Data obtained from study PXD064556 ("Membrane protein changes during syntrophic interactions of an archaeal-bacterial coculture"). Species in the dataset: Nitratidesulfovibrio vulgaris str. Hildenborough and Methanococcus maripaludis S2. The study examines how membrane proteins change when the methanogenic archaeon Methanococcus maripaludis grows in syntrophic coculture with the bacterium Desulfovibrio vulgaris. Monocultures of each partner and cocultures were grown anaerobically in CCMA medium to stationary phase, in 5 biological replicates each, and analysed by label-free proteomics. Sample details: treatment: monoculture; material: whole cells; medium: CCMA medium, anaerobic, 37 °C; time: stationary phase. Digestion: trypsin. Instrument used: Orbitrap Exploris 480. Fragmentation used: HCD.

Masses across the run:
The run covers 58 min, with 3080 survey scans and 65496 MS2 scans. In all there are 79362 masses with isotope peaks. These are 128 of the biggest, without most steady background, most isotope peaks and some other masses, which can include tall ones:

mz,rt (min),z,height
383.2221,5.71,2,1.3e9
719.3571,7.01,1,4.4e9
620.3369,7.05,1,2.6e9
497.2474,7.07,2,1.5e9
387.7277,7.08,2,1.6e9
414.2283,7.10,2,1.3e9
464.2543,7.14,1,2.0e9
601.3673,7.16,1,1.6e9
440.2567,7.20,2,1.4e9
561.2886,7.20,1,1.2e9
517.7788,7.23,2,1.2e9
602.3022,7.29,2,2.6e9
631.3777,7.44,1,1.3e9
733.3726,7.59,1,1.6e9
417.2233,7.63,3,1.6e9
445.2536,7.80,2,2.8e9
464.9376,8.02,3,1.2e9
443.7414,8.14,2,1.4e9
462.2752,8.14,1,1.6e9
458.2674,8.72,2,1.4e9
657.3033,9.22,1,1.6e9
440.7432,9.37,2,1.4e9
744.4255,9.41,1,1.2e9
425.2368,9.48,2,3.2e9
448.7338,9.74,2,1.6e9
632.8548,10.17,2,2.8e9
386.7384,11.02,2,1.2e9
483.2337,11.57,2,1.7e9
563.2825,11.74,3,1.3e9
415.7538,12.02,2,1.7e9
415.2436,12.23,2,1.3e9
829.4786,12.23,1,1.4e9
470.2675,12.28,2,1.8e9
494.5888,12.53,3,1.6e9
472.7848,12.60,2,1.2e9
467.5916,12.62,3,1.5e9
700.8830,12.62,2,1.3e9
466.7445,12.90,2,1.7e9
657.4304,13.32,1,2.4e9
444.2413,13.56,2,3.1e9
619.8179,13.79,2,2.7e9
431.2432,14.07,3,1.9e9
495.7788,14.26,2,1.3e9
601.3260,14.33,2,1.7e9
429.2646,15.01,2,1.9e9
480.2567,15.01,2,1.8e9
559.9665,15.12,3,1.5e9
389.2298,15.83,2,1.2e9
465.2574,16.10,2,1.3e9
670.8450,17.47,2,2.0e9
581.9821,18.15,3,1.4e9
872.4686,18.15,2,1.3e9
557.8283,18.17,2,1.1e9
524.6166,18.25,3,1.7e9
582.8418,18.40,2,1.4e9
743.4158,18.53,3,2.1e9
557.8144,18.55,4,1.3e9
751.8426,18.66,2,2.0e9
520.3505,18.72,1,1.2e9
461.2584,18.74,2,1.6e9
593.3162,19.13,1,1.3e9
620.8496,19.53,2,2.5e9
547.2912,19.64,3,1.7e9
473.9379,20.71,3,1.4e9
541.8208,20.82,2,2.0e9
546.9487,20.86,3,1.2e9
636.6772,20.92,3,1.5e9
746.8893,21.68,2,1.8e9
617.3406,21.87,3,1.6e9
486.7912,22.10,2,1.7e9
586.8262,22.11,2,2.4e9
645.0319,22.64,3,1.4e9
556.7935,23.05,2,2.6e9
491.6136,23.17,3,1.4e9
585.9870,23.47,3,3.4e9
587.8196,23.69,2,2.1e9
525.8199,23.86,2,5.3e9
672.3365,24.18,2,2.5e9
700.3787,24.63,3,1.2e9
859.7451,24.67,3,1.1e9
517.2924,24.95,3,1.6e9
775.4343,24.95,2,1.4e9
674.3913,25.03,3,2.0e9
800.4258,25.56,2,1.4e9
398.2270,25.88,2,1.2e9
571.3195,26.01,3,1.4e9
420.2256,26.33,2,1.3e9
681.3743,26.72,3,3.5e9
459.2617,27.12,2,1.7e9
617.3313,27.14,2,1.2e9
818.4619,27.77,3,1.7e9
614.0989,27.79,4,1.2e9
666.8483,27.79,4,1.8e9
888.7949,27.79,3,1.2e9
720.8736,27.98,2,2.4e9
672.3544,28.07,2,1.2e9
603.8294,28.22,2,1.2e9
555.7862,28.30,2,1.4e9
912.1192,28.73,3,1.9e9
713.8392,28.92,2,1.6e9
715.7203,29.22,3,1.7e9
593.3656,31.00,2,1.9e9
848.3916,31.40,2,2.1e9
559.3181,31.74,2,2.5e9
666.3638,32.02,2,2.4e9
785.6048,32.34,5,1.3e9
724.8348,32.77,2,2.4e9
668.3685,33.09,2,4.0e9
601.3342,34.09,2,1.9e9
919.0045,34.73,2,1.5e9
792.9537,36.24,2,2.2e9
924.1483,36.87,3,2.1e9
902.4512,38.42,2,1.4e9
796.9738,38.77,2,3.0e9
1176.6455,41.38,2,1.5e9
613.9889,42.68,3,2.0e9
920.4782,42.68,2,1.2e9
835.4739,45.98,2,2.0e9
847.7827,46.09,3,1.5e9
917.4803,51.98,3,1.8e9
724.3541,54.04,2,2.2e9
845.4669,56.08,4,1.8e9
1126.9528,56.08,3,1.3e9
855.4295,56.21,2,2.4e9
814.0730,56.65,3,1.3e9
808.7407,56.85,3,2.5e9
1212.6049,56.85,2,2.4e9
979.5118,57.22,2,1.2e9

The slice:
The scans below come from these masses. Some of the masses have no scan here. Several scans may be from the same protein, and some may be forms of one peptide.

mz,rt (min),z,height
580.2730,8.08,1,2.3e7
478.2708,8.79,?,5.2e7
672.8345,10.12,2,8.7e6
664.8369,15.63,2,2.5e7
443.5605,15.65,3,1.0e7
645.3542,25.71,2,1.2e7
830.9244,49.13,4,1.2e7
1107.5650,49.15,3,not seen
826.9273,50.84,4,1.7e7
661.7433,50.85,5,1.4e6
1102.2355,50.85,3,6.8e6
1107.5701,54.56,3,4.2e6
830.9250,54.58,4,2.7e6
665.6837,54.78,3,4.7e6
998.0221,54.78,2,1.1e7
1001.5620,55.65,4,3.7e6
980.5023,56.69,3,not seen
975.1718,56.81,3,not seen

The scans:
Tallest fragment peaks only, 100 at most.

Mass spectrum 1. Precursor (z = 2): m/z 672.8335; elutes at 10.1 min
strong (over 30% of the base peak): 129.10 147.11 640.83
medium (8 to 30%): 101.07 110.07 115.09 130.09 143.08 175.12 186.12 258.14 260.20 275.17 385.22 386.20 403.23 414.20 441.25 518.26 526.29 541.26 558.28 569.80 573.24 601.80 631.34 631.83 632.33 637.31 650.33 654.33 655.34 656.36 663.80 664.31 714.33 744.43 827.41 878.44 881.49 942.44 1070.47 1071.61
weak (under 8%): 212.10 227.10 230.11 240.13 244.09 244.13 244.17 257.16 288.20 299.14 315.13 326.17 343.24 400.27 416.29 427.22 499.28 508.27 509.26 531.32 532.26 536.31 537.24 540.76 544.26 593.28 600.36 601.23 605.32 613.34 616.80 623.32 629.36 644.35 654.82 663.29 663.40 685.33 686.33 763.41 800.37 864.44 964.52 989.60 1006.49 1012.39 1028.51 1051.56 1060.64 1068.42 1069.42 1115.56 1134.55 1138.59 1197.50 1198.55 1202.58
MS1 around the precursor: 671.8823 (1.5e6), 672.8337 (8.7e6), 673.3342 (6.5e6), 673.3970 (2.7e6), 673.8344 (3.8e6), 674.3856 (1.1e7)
Suggested sequence: AASSM[Oxidation]HLLDQQK
How sure: 99%
Protein: H(2)-forming methylenetetrahydromethanopterin dehydrogenase related protein (hmdII, Q6LWJ3)
Explained peaks:
- 101.07: immonium Q
- 110.07: immonium H
- 115.09: a2+
- 129.10: y1-H2O+
- 130.09: y1-NH3+
- 143.08: b2+
- 147.11: y1+
- 212.10: b3-H2O+
- 230.11: b3+
- 244.09: internal DQ
- 257.16: y2-H2O+
- 258.14: y2-NH3+
- 275.17: y2+
- 299.14: b4-H2O+
- 385.22: y3-H2O+
- 386.20: y3-NH3+
- 403.23: y3+
- 441.25: y7++
- 518.26: y4+
- 537.24: b6-CH4SO+
- 558.28: y9++
- 569.80: y10-CH4SO++
- 593.28: y10-NH3++
- 601.80: y10++
- 605.32: y11-CH4SO++
- 613.34: y5-H2O+
- 631.34: y5+
- 637.31: y11++
- 640.83: prec-CH4SO++
- 650.33: b7-CH4SO+
- 664.31: prec-NH3++
- 686.33: a7+
- 714.33: b7+
- 744.43: y6+
- 763.41: b8-CH4SO+
- 827.41: b8+
- 878.44: b9-CH4SO+
- 881.49: y7+
- 942.44: b9+
- 964.52: y8-CH4SO+
- 1006.49: b10-CH4SO+
- 1028.51: y8+
- 1051.56: y9-CH4SO+
- 1115.56: y9+
- 1134.55: b11-CH4SO+
- 1138.59: y10-CH4SO+
- 1198.55: b11+
- 1202.58: y10+

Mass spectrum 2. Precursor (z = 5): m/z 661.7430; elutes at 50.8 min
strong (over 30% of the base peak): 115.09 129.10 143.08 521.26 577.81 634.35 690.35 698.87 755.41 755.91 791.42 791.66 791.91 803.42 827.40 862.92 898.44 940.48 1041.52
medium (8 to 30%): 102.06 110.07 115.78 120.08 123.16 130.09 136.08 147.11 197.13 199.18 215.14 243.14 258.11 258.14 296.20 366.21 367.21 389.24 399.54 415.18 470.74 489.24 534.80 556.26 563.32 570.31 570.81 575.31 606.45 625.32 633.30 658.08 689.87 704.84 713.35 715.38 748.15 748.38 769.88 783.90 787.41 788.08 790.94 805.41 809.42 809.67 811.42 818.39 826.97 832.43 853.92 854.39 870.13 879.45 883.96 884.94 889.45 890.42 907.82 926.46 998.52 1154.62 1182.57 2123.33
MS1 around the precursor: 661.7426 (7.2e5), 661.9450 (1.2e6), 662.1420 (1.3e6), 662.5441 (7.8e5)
Suggested sequence: AASSMHLLDQQKDLDAALEILTHLDGELEK
How sure: 99%
Protein: H(2)-forming methylenetetrahydromethanopterin dehydrogenase related protein (hmdII, Q6LWJ3)
Explained peaks:
- 102.06: immonium E
- 110.07: immonium H
- 115.09: a2+
- 129.10: y1-H2O+
- 130.09: y1-NH3+
- 143.08: b2+
- 147.11: y1+
- 197.13: internal LT-H2O
- 215.14: internal LT
- 243.14: internal LE
- 258.11: internal DAA
- 258.14: y2-H2O+
- 389.24: y3+
- 470.74: y8++
- 521.26: y9++
- 575.31: y5+
- 577.81: y10++
- 634.35: y11++
- 689.87: y12-H2O++
- 690.35: y12-NH3++
- 698.87: y12++
- 704.84: b13-NH3++
- 713.35: b13++
- 755.41: y13++
- 755.91: y13++ isotope
- 769.88: b14++
- 790.94: y14++
- 803.42: y7+
- 811.42: b8+
- 818.39: b15-H2O++
- 827.40: b15++
- 853.92: b16-H2O++
- 862.92: b16++
- 883.96: y16++
- 898.44: b17++
- 926.46: b9+
- 940.48: y8+
- 1041.52: y9+
- 1154.62: y10+
- 1182.57: b11+

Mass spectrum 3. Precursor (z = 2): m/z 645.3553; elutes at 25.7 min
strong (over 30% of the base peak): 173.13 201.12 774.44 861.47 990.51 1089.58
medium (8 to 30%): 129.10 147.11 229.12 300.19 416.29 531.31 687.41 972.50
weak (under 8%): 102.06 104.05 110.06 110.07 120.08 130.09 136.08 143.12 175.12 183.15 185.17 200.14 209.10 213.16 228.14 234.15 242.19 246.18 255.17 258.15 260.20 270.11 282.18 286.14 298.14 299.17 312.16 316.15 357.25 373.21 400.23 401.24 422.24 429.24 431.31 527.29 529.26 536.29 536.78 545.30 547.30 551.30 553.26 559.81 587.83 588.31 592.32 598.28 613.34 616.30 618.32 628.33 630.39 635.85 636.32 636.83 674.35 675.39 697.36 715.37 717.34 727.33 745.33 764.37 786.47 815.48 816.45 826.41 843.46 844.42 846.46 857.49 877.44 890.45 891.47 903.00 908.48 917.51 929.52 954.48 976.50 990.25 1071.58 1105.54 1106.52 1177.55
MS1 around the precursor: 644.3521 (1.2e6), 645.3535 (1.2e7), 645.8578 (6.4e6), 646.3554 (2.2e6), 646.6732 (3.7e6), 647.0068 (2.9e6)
Suggested sequence: SLVESSGVDGLVK
How sure: 50%
Competing matches: SIVESSGVDGLVK - 50%
The I/L forms fit the peaks equally well.
Protein: H(2)-forming methylenetetrahydromethanopterin dehydrogenase related protein (hmdII, Q6LWJ3)
Explained peaks for the leading candidate:
- 102.06: immonium E
- 129.10: y1-H2O+
- 130.09: y1-NH3+
- 147.11: y1+
- 173.13: a2+
- 185.17: internal LV-CO
- 201.12: b2+
- 213.16: internal LV
- 229.12: internal VE
- 246.18: y2+
- 282.18: b3-H2O+
- 286.14: internal DGL
- 298.14: internal VES-H2O
- 300.19: b3+
- 316.15: internal VES
- 401.24: a4+
- 416.29: y4+
- 422.24: y9-H2O++
- 429.24: b4+
- 531.31: y5+
- 536.29: y11-H2O++
- 536.78: y11-NH3++
- 545.30: y11++
- 687.41: y7+
- 774.44: y8+
- 843.46: y9-H2O+
- 861.47: y9+
- 972.50: y10-H2O+
- 990.51: y10+
- 1089.58: y11+

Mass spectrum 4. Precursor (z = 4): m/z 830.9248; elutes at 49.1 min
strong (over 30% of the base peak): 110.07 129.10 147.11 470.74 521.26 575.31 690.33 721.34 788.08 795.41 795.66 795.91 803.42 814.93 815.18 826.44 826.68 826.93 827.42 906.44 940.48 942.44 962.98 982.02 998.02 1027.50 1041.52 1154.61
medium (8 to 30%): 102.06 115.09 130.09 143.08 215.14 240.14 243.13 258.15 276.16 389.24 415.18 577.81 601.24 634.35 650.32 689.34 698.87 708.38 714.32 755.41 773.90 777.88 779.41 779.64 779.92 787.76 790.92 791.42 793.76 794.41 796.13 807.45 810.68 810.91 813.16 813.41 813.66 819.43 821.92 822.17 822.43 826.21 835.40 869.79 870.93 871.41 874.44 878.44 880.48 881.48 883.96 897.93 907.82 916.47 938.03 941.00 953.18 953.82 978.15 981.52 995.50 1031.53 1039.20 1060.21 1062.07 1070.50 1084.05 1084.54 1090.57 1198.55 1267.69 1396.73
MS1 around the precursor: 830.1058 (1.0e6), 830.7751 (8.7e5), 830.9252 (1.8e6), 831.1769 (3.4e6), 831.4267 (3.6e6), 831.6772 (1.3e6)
Against scan 2, the neutral mass is about 15.99 Da heavier. The peaks in common include that scan's y9++, y10+, y10++, y11++, y12++, y13++, y14++ and y16++. Moved by the same mass, divided by the ion's charge: scan 2's b9+ to 942.44, b11+ to 1198.55, b13++ to 721.34, b14++ to 777.88, b15++ to 835.40.
Suggested sequence: AASSM[Oxidation]HLLDQQKDLDAALEILTHLDGELEK
How sure: 99%
Protein: H(2)-forming methylenetetrahydromethanopterin dehydrogenase related protein (hmdII, Q6LWJ3)
Explained peaks:
- 102.06: immonium E
- 110.07: immonium H
- 115.09: a2+
- 129.10: y1-H2O+
- 130.09: y1-NH3+
- 143.08: b2+
- 147.11: y1+
- 215.14: internal LT
- 243.13: internal LE
- 258.15: y2-H2O+
- 276.16: y2+
- 389.24: y3+
- 415.18: internal DLDA
- 470.74: y8++
- 521.26: y9++
- 575.31: y5+
- 577.81: y10++
- 601.24: b6+
- 634.35: y11++
- 690.33: y6+
- 698.87: y12++
- 708.38: y19+++
- 714.32: b7+
- 721.34: b13++
- 755.41: y13++
- 777.88: b14++
- 790.92: y14++
- 793.76: y21+++
- 794.41: b22+++
- 795.41: y28++++
- 795.66: y28++++ isotope
- 795.91: y28++++ 2nd isotope
- 803.42: y7+
- 813.16: y29++++
- 813.41: y29++++ isotope
- 813.66: y29++++ 2nd isotope
- 814.93: prec-CH4SO++++
- 815.18: prec-CH4SO++++ isotope
- 835.40: b15++
- 869.79: y23+++
- 878.44: b9-CH4SO+
- 883.96: y16++
- 897.93: b17-NH3++
- 906.44: b17++
- 940.48: y8+
- 942.44: b9+
- 953.18: y25+++
- 962.98: b18++
- 978.15: b27+++
- 998.02: y18++
- 1027.50: b19++
- 1041.52: y9+
- 1060.21: y28+++
- 1062.07: y19++
- 1070.50: b10+
- 1084.05: b20++
- 1154.61: y10+
- 1198.55: b11+
- 1267.69: y11+
- 1396.73: y12+

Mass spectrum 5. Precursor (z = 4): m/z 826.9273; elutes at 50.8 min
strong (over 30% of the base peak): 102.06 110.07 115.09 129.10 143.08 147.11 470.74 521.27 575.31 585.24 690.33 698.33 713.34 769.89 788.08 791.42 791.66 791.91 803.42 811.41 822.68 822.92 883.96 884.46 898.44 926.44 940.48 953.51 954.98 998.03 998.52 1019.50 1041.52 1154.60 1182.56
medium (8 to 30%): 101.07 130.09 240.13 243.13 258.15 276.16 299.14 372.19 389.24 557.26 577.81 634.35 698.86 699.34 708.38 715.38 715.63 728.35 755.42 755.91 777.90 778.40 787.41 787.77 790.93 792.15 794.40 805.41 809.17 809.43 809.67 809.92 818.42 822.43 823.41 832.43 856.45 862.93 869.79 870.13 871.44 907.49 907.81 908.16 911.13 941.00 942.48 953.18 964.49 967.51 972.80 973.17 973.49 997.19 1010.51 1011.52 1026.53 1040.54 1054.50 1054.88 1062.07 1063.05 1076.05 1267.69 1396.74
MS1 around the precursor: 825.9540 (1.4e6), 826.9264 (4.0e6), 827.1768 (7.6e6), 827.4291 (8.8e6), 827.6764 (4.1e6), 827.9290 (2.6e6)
The same neutral mass as scan 2, at another charge and at about the same time. Shared peaks include scan 2's y9+, y9++, y10+, y10++, y11++, y13++, y14++ and y16++.
Suggested sequence: AASSMHLLDQQKDLDAALEILTHLDGELEK
How sure: 99%
Protein: H(2)-forming methylenetetrahydromethanopterin dehydrogenase related protein (hmdII, Q6LWJ3)
Explained peaks:
- 101.07: immonium Q
- 102.06: immonium E
- 110.07: immonium H
- 115.09: a2+
- 129.10: y1-H2O+
- 130.09: y1-NH3+
- 143.08: b2+
- 147.11: y1+
- 243.13: internal LE
- 258.15: y2-H2O+
- 276.16: y2+
- 299.14: b4-H2O+
- 372.19: internal QKD
- 389.24: y3+
- 470.74: y8++
- 521.27: y9++
- 575.31: y5+
- 577.81: y10++
- 585.24: b6+
- 634.35: y11++
- 690.33: y6+
- 698.33: b7+
- 708.38: y19+++
- 713.34: b13++
- 755.42: y13++
- 769.89: b14++
- 790.93: y14++
- 803.42: y7+
- 809.17: y29++++
- 809.43: y29++++ isotope
- 809.67: y29++++ 2nd isotope
- 811.41: b8+
- 822.43: prec-H2O++++
- 822.68: prec-NH3++++
- 822.92: prec-NH3++++ isotope
- 862.93: b16++
- 869.79: y23+++
- 870.13: y23+++ isotope
- 883.96: y16++
- 884.46: y16++ isotope
- 898.44: b17++
- 907.49: y24+++
- 926.44: b9+
- 940.48: y8+
- 953.18: y25+++
- 953.51: y25+++ isotope
- 954.98: b18++
- 998.03: y18++
- 1010.51: b28+++
- 1019.50: b19++
- 1041.52: y9+
- 1054.50: b10+
- 1054.88: y28+++
- 1062.07: y19++
- 1076.05: b20++
- 1154.60: y10+
- 1182.56: b11+
- 1267.69: y11+
- 1396.74: y12+

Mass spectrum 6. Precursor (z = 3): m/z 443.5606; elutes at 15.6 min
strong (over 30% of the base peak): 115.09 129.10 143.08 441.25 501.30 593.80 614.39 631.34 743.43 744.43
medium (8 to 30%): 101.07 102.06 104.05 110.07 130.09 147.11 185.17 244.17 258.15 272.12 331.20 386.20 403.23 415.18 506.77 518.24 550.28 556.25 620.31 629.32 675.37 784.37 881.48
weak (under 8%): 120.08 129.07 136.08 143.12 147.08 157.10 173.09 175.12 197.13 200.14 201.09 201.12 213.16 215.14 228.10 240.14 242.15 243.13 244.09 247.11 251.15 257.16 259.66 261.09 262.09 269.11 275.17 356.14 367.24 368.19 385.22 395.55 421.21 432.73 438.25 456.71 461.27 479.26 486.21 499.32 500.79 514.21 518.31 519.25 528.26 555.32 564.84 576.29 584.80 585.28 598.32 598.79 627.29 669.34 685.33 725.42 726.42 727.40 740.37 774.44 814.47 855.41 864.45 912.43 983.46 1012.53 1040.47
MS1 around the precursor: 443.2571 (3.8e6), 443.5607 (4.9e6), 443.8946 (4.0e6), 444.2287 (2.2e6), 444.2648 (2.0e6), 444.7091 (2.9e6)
Compared with scan 1, this peptide measures about 15.99 Da lighter. Shared peaks include scan 1's b2+, y1+, y2+, y3+, y5+, y6+, y7+ and y7++. Shifted by that mass, divided by the ion's charge: that scan's y8+ to 1012.53, y9++ to 550.28, y10++ to 593.80, y11++ to 629.32.
Suggested sequence: AASSMHLLDQQK
How sure: 99%
Protein: H(2)-forming methylenetetrahydromethanopterin dehydrogenase related protein (hmdII, Q6LWJ3)
Explained peaks:
- 101.07: immonium Q
- 104.05: immonium M
- 110.07: immonium H
- 115.09: a2+
- 129.10: y1-H2O+
- 130.09: y1-NH3+
- 143.08: b2+
- 147.11: y1+
- 244.09: internal DQ
- 251.15: internal HL
- 257.16: y2-H2O+
- 258.15: y2-NH3+
- 269.11: internal MH
- 275.17: y2+
- 356.14: internal SMH
- 386.20: y3-NH3+
- 403.23: y3+
- 432.73: y7-NH3++
- 441.25: y7++
- 479.26: internal HLLD
- 506.77: y8++
- 550.28: y9++
- 584.80: y10-H2O++
- 585.28: y10-NH3++
- 593.80: y10++
- 620.31: y11-H2O++
- 629.32: y11++
- 631.34: y5+
- 726.42: y6-H2O+
- 727.40: y6-NH3+
- 744.43: y6+
- 864.45: y7-NH3+
- 881.48: y7+
- 1012.53: y8+
Further peaks fit a co-eluting peptide: AAELGISPK (2+), giving y2+ 244.17, b3+ 272.12, y3+ 331.20, y5+ 501.30, y6+ 614.39, y7+ 743.43, y8+ 814.47

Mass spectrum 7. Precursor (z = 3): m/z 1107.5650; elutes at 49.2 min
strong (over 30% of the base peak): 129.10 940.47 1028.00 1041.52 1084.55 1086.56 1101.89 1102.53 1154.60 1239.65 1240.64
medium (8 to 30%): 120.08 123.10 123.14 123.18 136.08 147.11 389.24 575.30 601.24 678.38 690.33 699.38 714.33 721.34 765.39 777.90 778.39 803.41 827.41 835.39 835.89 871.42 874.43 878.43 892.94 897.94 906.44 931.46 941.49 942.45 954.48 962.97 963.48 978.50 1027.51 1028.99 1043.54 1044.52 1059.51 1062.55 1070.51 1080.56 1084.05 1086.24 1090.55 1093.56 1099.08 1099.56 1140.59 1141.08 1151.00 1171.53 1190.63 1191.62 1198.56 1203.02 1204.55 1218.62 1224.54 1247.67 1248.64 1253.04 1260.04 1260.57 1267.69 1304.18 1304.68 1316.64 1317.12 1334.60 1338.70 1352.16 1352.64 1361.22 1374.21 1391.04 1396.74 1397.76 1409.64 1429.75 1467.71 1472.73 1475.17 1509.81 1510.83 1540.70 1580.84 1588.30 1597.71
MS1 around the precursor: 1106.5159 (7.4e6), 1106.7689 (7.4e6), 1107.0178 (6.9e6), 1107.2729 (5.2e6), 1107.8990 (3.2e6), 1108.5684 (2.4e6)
The same neutral mass as scan 4, in a different charge state and at about the same time. Recurring here: that scan's y5+, y6+, y7+, y8+, y9+, y10+, y11+ and y12+.
Suggested sequence: AASSM[Oxidation]HLLDQQKDLDAALEILTHLDGELEK
How sure: 99%
Protein: H(2)-forming methylenetetrahydromethanopterin dehydrogenase related protein (hmdII, Q6LWJ3)
Explained peaks:
- 129.10: y1-H2O+
- 147.11: y1+
- 389.24: y3+
- 575.30: y5+
- 601.24: b6+
- 690.33: y6+
- 714.33: b7+
- 721.34: b13++
- 777.90: b14++
- 803.41: y7+
- 827.41: b8+
- 835.39: b15++
- 835.89: b15++ isotope
- 878.43: b9-CH4SO+
- 897.94: b17-NH3++
- 906.44: b17++
- 940.47: y8+
- 942.45: b9+
- 962.97: b18++
- 1027.51: b19++
- 1028.00: b19++ isotope
- 1041.52: y9+
- 1070.51: b10+
- 1084.05: b20++
- 1084.55: b20++ isotope
- 1101.89: prec-NH3+++
- 1140.59: b21++
- 1141.08: b21++ isotope
- 1154.60: y10+
- 1198.56: b11+
- 1267.69: y11+
- 1304.18: y23++
- 1304.68: y23++ isotope
- 1396.74: y12+
- 1397.76: y12+ isotope
- 1509.81: y13+
- 1580.84: y14+

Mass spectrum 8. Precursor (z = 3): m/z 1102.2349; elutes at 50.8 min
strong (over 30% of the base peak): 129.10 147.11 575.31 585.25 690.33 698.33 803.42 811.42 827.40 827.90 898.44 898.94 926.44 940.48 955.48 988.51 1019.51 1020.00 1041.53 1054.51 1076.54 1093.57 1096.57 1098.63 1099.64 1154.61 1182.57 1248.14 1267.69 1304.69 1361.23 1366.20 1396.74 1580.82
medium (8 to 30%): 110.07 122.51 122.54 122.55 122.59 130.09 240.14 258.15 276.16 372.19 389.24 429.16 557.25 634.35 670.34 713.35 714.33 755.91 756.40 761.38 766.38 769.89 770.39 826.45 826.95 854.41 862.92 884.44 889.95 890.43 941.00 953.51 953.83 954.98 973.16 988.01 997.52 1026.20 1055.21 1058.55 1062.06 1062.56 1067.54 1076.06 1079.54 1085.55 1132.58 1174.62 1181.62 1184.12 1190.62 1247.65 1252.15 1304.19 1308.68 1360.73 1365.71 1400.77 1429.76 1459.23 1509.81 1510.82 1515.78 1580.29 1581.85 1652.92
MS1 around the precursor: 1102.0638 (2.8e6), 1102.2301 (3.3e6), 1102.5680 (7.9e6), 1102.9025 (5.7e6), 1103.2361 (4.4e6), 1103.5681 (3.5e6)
The same neutral mass as scan 5, in a different charge state and at about the same time. Recurring here: that scan's y7+, y8+, y9+, y10+, y11+, y11++, y12+ and y19++.
Suggested sequence: AASSMHLLDQQKDLDAALEILTHLDGELEK
How sure: 99%
Protein: H(2)-forming methylenetetrahydromethanopterin dehydrogenase related protein (hmdII, Q6LWJ3)
Explained peaks:
- 110.07: immonium H
- 129.10: y1-H2O+
- 130.09: y1-NH3+
- 147.11: y1+
- 258.15: y2-H2O+
- 276.16: y2+
- 372.19: internal QKD
- 389.24: y3+
- 557.25: a6+
- 575.31: y5+
- 585.25: b6+
- 634.35: y11++
- 670.34: a7+
- 690.33: y6+
- 698.33: b7+
- 713.35: b13++
- 769.89: b14++
- 770.39: b14++ isotope
- 803.42: y7+
- 811.42: b8+
- 826.45: y15++
- 826.95: y15++ isotope
- 827.40: b15++
- 827.90: b15++ isotope
- 854.41: b16-NH3++
- 862.92: b16++
- 898.44: b17++
- 898.94: b17++ isotope
- 926.44: b9+
- 940.48: y8+
- 954.98: b18++
- 955.48: b18++ isotope
- 1019.51: b19++
- 1020.00: b19++ isotope
- 1041.53: y9+
- 1062.06: y19++
- 1062.56: y19++ isotope
- 1096.57: prec-NH3+++
- 1132.58: b21++
- 1154.61: y10+
- 1181.62: y21-NH3++
- 1182.57: b11+
- 1247.65: y22++
- 1248.14: y22++ isotope
- 1267.69: y11+
- 1304.19: y23++
- 1304.69: y23++ isotope
- 1360.73: y24++
- 1361.23: y24++ isotope
- 1396.74: y12+
- 1509.81: y13+
- 1510.82: y13+ isotope

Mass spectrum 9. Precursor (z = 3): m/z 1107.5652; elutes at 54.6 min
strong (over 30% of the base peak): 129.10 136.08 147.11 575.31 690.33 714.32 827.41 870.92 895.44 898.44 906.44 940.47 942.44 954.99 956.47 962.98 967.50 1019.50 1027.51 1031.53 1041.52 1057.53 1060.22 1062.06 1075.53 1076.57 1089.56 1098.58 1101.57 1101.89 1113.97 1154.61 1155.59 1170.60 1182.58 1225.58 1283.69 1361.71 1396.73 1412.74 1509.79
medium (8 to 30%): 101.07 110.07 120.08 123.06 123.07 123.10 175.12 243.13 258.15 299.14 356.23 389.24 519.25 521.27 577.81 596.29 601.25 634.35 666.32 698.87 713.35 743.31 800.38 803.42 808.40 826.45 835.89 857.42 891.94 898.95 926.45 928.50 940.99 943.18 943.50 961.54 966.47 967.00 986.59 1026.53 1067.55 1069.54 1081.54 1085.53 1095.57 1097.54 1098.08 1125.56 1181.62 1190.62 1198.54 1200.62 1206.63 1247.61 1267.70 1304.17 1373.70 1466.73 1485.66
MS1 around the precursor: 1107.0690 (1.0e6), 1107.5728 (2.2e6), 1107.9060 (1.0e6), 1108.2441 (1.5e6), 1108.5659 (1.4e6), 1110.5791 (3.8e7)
Same precursor as scan 7, but 5 min later. Shared peaks include scan 7's y7+, y8+, y9+, y10+, y11+, y12+, y13+ and y23++.
Suggested sequence: AASSM[Oxidation]HLLDQQKDLDAALEILTHLDGELEK
How sure: 99%
Protein: H(2)-forming methylenetetrahydromethanopterin dehydrogenase related protein (hmdII, Q6LWJ3)
Explained peaks:
- 101.07: immonium Q
- 110.07: immonium H
- 129.10: y1-H2O+
- 147.11: y1+
- 243.13: internal LE
- 258.15: y2-H2O+
- 299.14: b4-H2O+
- 389.24: y3+
- 521.27: y9++
- 575.31: y5+
- 577.81: y10++
- 601.25: b6+
- 634.35: y11++
- 690.33: y6+
- 698.87: y12++
- 714.32: b7+
- 803.42: y7+
- 826.45: y15++
- 827.41: b8+
- 870.92: b16++
- 906.44: b17++
- 940.47: y8+
- 942.44: b9+
- 962.98: b18++
- 1027.51: b19++
- 1041.52: y9+
- 1062.06: y19++
- 1075.53: b20-NH3++
- 1101.57: prec-H2O+++
- 1101.89: prec-NH3+++
- 1154.61: y10+
- 1181.62: y21-NH3++
- 1182.58: b22-NH3++
- 1198.54: b11+
- 1247.61: y22++
- 1267.70: y11+
- 1304.17: y23++
- 1373.70: b25++
- 1396.73: y12+
- 1466.73: b27++
- 1509.79: y13+

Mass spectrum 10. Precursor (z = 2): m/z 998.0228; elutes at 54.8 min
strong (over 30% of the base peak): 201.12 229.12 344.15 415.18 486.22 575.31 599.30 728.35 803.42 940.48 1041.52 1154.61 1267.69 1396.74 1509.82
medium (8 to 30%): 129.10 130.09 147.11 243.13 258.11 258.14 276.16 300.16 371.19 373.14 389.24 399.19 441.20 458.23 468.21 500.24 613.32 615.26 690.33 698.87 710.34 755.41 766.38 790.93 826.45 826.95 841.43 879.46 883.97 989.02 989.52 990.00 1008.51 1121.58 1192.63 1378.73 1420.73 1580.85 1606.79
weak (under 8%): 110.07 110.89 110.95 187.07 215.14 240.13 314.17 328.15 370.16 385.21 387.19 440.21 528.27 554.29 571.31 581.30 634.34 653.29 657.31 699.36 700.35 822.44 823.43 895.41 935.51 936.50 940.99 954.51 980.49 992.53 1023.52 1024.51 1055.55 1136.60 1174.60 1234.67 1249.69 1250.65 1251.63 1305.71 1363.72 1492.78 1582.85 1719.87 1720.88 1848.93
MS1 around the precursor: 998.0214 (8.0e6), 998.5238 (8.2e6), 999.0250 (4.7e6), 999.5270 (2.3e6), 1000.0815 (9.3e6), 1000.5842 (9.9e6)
Against scan 2, the neutral mass is about 1309.65 Da lighter. The peaks in common include scan 2's y8+, y9+, y10+, y11++, y12++, y13++, y14++ and y16++.
Suggested sequence: DLDAALEILTHLDGELEK
How sure: 99%
Protein: H(2)-forming methylenetetrahydromethanopterin dehydrogenase related protein (hmdII, Q6LWJ3)
Explained peaks:
- 110.07: immonium H
- 129.10: y1-H2O+
- 130.09: y1-NH3+
- 147.11: y1+
- 187.07: internal DA
- 201.12: a2+
- 215.14: internal LT
- 229.12: b2+
- 243.13: internal LE
- 258.11: internal DAA
- 258.14: y2-H2O+
- 276.16: y2+
- 300.16: internal LDA
- 314.17: internal ALE
- 344.15: b3+
- 371.19: internal LDAA
- 385.21: internal AALE
- 387.19: a4+
- 389.24: y3+
- 415.18: b4+
- 458.23: a5+
- 468.21: b5-H2O+
- 486.22: b5+
- 571.31: a6+
- 575.31: y5+
- 581.30: b6-H2O+
- 599.30: b6+
- 634.34: y11++
- 690.33: y6+
- 698.87: y12++
- 710.34: b7-H2O+
- 728.35: b7+
- 755.41: y13++
- 790.93: y14++
- 803.42: y7+
- 823.43: b8-H2O+
- 826.45: y15++
- 826.95: y15++ isotope
- 841.43: b8+
- 883.97: y16++
- 936.50: b9-H2O+
- 940.48: y8+
- 954.51: b9+
- 989.02: prec-H2O++
- 989.52: prec-H2O++ isotope
- 1023.52: y9-H2O+
- 1024.51: y9-NH3+
- 1041.52: y9+
- 1055.55: b10+
- 1136.60: y10-H2O+
- 1154.61: y10+
- 1192.63: b11+
- 1249.69: y11-H2O+
- 1267.69: y11+
- 1305.71: b12+
- 1378.73: y12-H2O+
- 1396.74: y12+
- 1420.73: b13+
- 1492.78: y13-NH3+
- 1509.82: y13+
- 1580.85: y14+
- 1606.79: b15+
- 1719.87: b16+
- 1720.88: b16+ isotope
- 1848.93: b17+

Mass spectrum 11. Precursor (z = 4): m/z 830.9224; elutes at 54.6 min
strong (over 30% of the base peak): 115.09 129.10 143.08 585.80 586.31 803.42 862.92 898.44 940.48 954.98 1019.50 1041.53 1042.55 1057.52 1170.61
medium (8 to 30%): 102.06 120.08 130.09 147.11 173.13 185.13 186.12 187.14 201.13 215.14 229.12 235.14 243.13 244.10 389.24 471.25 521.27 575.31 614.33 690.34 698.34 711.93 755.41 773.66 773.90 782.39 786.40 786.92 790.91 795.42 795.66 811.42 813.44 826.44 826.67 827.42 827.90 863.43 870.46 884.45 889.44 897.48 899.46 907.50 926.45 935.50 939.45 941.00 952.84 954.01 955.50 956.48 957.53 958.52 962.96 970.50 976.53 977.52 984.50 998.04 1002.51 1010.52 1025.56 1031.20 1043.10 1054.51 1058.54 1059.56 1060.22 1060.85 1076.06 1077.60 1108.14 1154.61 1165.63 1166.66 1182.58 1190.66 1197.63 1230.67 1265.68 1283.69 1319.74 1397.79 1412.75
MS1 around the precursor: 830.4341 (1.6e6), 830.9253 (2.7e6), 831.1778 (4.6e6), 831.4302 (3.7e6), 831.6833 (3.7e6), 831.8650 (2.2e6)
Same precursor as scan 4, but 5 min later. A modification may sit on another residue here, which would move the fragments between the two sites. Recurring here: that scan's b2+, y1+, y3+, y5+, y6+, y7+, y28+++ and y28++++.
Suggested sequence: AASSMHLLDQQKDLDAALEILTH[Oxidation]LDGELEK
How sure: 99%
Protein: H(2)-forming methylenetetrahydromethanopterin dehydrogenase related protein (hmdII, Q6LWJ3)
Explained peaks:
- 102.06: immonium E
- 115.09: a2+
- 129.10: y1-H2O+
- 130.09: y1-NH3+
- 143.08: b2+
- 147.11: y1+
- 185.13: internal AL
- 187.14: internal LT-CO
- 201.13: internal LD-CO
- 215.14: internal LT
- 229.12: internal LD
- 243.13: internal LE
- 244.10: internal DQ
- 389.24: y3+
- 575.31: y5+
- 585.80: y10++
- 690.34: y6+
- 698.34: b7+
- 755.41: b21+++
- 773.66: y27++++
- 773.90: y27++++ isotope
- 786.40: y7-NH3+
- 795.42: y28++++
- 795.66: y28++++ isotope
- 803.42: y7+
- 811.42: b8+
- 826.44: prec-H2O++++
- 826.67: prec-NH3++++
- 827.42: b15++
- 862.92: b16++
- 889.44: b17-H2O++
- 898.44: b17++
- 926.45: b9+
- 939.45: y8-NH3+
- 954.98: b18++
- 956.48: y8+
- 958.52: y25+++
- 1019.50: b19++
- 1031.20: y27+++
- 1054.51: b10+
- 1057.52: y9+
- 1060.22: y28+++
- 1076.06: b20++
- 1170.61: y10+
- 1182.58: b11+
- 1265.68: y11-H2O+
- 1283.69: y11+
- 1412.75: y12+

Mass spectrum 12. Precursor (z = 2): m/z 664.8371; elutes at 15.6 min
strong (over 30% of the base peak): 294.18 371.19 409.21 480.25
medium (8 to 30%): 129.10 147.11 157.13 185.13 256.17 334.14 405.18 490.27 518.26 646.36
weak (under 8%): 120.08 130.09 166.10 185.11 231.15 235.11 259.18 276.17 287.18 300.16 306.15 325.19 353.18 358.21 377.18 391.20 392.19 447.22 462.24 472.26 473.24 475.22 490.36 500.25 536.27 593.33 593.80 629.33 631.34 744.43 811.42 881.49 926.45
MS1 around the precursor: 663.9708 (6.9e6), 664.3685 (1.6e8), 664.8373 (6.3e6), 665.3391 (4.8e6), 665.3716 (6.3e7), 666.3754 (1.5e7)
Same neutral mass as scan 6, at another charge and at about the same time. The peaks in common include scan 6's y1+, y5+, y6+, y7+, y10++ and y11++.
Suggested sequence: AASSMHLLDQQK
How sure: 90%
Protein: H(2)-forming methylenetetrahydromethanopterin dehydrogenase related protein (hmdII, Q6LWJ3)
Explained peaks:
- 129.10: y1-H2O+
- 130.09: y1-NH3+
- 147.11: y1+
- 500.25: y4-H2O+
- 518.26: y4+
- 593.80: y10++
- 629.33: y11++
- 631.34: y5+
- 744.43: y6+
- 811.42: b8+
- 881.49: y7+
- 926.45: b9+

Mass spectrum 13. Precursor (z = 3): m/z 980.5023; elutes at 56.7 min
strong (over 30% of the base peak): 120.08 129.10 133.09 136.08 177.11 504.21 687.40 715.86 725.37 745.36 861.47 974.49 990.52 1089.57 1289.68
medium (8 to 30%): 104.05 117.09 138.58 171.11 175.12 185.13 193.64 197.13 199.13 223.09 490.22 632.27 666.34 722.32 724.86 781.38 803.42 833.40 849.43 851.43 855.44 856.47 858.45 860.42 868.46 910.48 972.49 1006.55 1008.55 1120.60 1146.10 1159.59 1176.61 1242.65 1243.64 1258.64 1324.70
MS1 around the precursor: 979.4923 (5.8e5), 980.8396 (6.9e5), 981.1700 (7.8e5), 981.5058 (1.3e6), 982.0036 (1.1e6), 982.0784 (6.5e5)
Suggested sequence: M[Oxidation]VEQQILM[Oxidation]TLQTMASLVESSGVDGLVK
How sure: 30%
Competing matches: M[Oxidation]VEQQILM[Oxidation]TLQTMASIVESSGVDGLVK - 30%; M[Oxidation]VEQQILMTLQTM[Oxidation]ASLVESSGVDGLVK - 25%
Protein: H(2)-forming methylenetetrahydromethanopterin dehydrogenase related protein (hmdII, Q6LWJ3)
Explained peaks for the leading candidate:
- 104.05: immonium M
- 129.10: y1-H2O+
- 504.21: b4+
- 632.27: b5+
- 687.40: y7+
- 745.36: b6+
- 858.45: b7+
- 861.47: y9+
- 972.49: y10-H2O+
- 974.49: prec-H2O+++
- 990.52: y10+
- 1089.57: y11+
- 1146.10: y22-NH3++
- 1289.68: y13+

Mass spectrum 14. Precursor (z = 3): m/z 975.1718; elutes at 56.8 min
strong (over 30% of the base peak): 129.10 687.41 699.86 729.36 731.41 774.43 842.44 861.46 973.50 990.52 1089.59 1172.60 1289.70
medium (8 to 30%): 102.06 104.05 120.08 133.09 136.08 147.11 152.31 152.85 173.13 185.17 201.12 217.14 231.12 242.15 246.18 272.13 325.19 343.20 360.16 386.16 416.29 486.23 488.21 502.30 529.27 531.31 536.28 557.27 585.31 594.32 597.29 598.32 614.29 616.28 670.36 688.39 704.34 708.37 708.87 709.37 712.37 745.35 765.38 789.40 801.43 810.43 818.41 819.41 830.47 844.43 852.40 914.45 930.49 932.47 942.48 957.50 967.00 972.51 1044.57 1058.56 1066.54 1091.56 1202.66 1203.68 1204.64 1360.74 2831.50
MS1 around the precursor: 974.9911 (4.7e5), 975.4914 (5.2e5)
Suggested sequence: MVEQQILMTLQTM[Oxidation]ASLVESSGVDGLVK
How sure: 50%
Competing matches: MVEQQILMTLQTM[Oxidation]ASIVESSGVDGLVK - 50%
The I/L forms fit the peaks equally well.
Protein: H(2)-forming methylenetetrahydromethanopterin dehydrogenase related protein (hmdII, Q6LWJ3)
Explained peaks for the leading candidate:
- 102.06: immonium E
- 104.05: immonium M
- 129.10: y1-H2O+
- 147.11: y1+
- 173.13: internal SL-CO
- 201.12: internal SL
- 231.12: b2+
- 242.15: internal QI
- 246.18: y2+
- 272.13: internal GVD
- 360.16: b3+
- 416.29: y4+
- 488.21: b4+
- 531.31: y5+
- 536.28: y11-H2O++
- 616.28: b5+
- 670.36: y7-NH3+
- 687.41: y7+
- 729.36: b6+
- 774.43: y8+
- 842.44: b7+
- 844.43: y9-NH3+
- 861.46: y9+
- 967.00: y19-H2O++
- 972.51: y10-H2O+
- 973.50: b8+
- 990.52: y10+
- 1089.59: y11+
- 1202.66: y12+
- 1289.70: y13+
- 1360.74: y14+

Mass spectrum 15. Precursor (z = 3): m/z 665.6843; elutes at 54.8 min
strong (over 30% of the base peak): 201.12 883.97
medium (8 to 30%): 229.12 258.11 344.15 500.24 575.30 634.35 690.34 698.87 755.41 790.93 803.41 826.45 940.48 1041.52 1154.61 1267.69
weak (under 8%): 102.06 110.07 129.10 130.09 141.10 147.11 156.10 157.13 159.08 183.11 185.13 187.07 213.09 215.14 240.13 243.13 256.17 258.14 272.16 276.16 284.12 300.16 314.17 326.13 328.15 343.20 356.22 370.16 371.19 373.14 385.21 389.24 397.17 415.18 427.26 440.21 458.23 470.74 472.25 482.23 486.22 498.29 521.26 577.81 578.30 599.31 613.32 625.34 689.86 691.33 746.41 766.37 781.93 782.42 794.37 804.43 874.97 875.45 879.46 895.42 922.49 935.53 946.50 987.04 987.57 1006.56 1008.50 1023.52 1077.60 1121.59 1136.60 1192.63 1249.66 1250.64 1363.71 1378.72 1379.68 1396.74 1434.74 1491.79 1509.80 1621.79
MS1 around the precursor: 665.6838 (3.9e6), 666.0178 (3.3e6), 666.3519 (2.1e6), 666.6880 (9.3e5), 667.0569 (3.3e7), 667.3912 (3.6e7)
Same neutral mass as scan 10, at another charge and at about the same time. Recurring here: that scan's y11+, y11++, y12+, y12++, y13++, y14++, y15++ and y16++.
Suggested sequence: DLDAALEILTHLDGELEK
How sure: 99%
Protein: H(2)-forming methylenetetrahydromethanopterin dehydrogenase related protein (hmdII, Q6LWJ3)
Explained peaks:
- 102.06: immonium E
- 110.07: immonium H
- 129.10: y1-H2O+
- 130.09: y1-NH3+
- 147.11: y1+
- 157.13: internal AL-CO
- 159.08: internal DA-CO
- 185.13: internal AL
- 187.07: internal DA
- 201.12: a2+
- 215.14: internal LT
- 229.12: b2+
- 243.13: internal LE
- 256.17: internal AAL
- 258.11: internal DAA
- 258.14: y2-H2O+
- 276.16: y2+
- 300.16: internal LDA
- 314.17: internal ALE
- 326.13: b3-H2O+
- 344.15: b3+
- 356.22: internal LEI
- 371.19: internal LDAA
- 385.21: internal AALE
- 389.24: y3+
- 397.17: b4-H2O+
- 415.18: b4+
- 427.26: internal ALEI
- 458.23: a5+
- 470.74: y8++
- 486.22: b5+
- 521.26: y9++
- 575.30: y5+
- 577.81: y10++
- 599.31: b6+
- 625.34: y11-H2O++
- 634.35: y11++
- 689.86: y12-H2O++
- 690.34: y6+
- 698.87: y12++
- 746.41: y13-H2O++
- 755.41: y13++
- 781.93: y14-H2O++
- 782.42: y14-NH3++
- 790.93: y14++
- 803.41: y7+
- 826.45: y15++
- 874.97: y16-H2O++
- 875.45: y16-NH3++
- 883.97: y16++
- 940.48: y8+
- 1023.52: y9-H2O+
- 1041.52: y9+
- 1136.60: y10-H2O+
- 1154.61: y10+
- 1192.63: b11+
- 1267.69: y11+
- 1378.72: y12-H2O+
- 1396.74: y12+

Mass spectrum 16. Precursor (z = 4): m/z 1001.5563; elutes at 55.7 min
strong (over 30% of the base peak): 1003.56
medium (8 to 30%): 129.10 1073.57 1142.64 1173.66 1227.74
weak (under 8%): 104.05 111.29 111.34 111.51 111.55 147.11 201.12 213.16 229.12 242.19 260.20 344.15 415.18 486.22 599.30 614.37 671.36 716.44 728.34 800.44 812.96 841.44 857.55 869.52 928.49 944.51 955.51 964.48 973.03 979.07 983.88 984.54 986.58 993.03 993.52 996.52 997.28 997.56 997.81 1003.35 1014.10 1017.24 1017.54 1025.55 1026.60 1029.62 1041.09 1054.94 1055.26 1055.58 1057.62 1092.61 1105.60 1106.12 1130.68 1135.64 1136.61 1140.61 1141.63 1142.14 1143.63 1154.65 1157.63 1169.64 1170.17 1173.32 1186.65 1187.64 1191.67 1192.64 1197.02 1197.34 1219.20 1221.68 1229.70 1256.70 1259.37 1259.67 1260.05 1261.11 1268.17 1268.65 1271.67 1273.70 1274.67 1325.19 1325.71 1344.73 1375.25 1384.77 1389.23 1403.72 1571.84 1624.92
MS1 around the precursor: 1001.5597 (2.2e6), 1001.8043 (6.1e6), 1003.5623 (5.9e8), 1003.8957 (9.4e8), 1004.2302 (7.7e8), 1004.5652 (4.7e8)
Compared with scan 15, the neutral mass is about 2008.17 Da heavier. Recurring here: that scan's b2+, b3+, b4+, b5+, b6+, b11+ and y1+.
Suggested sequence: DLDAALEILTHLDGELEKASTVAEIKPTTLVAAQSLVK
How sure: 98%
Protein: H(2)-forming methylenetetrahydromethanopterin dehydrogenase related protein (hmdII, Q6LWJ3)
Explained peaks:
- 129.10: y1-H2O+
- 147.11: y1+
- 201.12: a2+
- 229.12: b2+
- 344.15: b3+
- 415.18: b4+
- 486.22: b5+
- 599.30: b6+
- 614.37: y12++
- 716.44: y7+
- 728.34: b7+
- 841.44: b8+
- 997.28: prec-NH3++++
- 1014.10: y20++
- 1017.24: y29+++
- 1029.62: y10+
- 1054.94: y30+++
- 1055.58: b10+
- 1092.61: y31+++
- 1130.68: y11+
- 1135.64: y32+++
- 1142.64: y22++
- 1173.32: y33+++
- 1173.66: y33+++ isotope
- 1186.65: b34+++
- 1192.64: b11+
- 1197.02: y34+++
- 1227.74: y12+
- 1268.17: b24++

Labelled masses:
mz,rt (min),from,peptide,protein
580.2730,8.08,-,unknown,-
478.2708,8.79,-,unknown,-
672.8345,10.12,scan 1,AASSM[Oxidation]HLLDQQK,hmdII
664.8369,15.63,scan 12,AASSMHLLDQQK,hmdII
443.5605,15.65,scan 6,AASSMHLLDQQK,hmdII
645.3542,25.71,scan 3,SLVESSGVDGLVK (I or L uncertain),hmdII
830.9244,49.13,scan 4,AASSM[Oxidation]HLLDQQKDLDAALEILTHLDGELEK,hmdII
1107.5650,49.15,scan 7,AASSM[Oxidation]HLLDQQKDLDAALEILTHLDGELEK,hmdII
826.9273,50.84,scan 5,AASSMHLLDQQKDLDAALEILTHLDGELEK,hmdII
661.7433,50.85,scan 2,AASSMHLLDQQKDLDAALEILTHLDGELEK,hmdII
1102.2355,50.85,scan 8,AASSMHLLDQQKDLDAALEILTHLDGELEK,hmdII
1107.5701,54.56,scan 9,AASSM[Oxidation]HLLDQQKDLDAALEILTHLDGELEK,hmdII
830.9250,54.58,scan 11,AASSMHLLDQQKDLDAALEILTH[Oxidation]LDGELEK,hmdII
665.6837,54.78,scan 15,DLDAALEILTHLDGELEK,hmdII
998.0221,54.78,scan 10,DLDAALEILTHLDGELEK,hmdII
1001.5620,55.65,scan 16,DLDAALEILTHLDGELEKASTVAEIKPTTLVAAQSLVK,hmdII
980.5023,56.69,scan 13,M[Oxidation]VEQQILM[Oxidation]TLQTMASLVESSGVDGLVK (site uncertain),hmdII
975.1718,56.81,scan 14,MVEQQILMTLQTM[Oxidation]ASLVESSGVDGLVK (I or L uncertain),hmdII

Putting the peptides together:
- Scans 1, 2, 3, 4, 5, 6, 7, 8, 9, 10, 11, 12, 13, 14, 15 and 16: 6 peptides of H(2)-forming methylenetetrahydromethanopterin dehydrogenase related protein (hmdII, Q6LWJ3). These scans cover residues 232-258 and 268-317 of its 341 residues.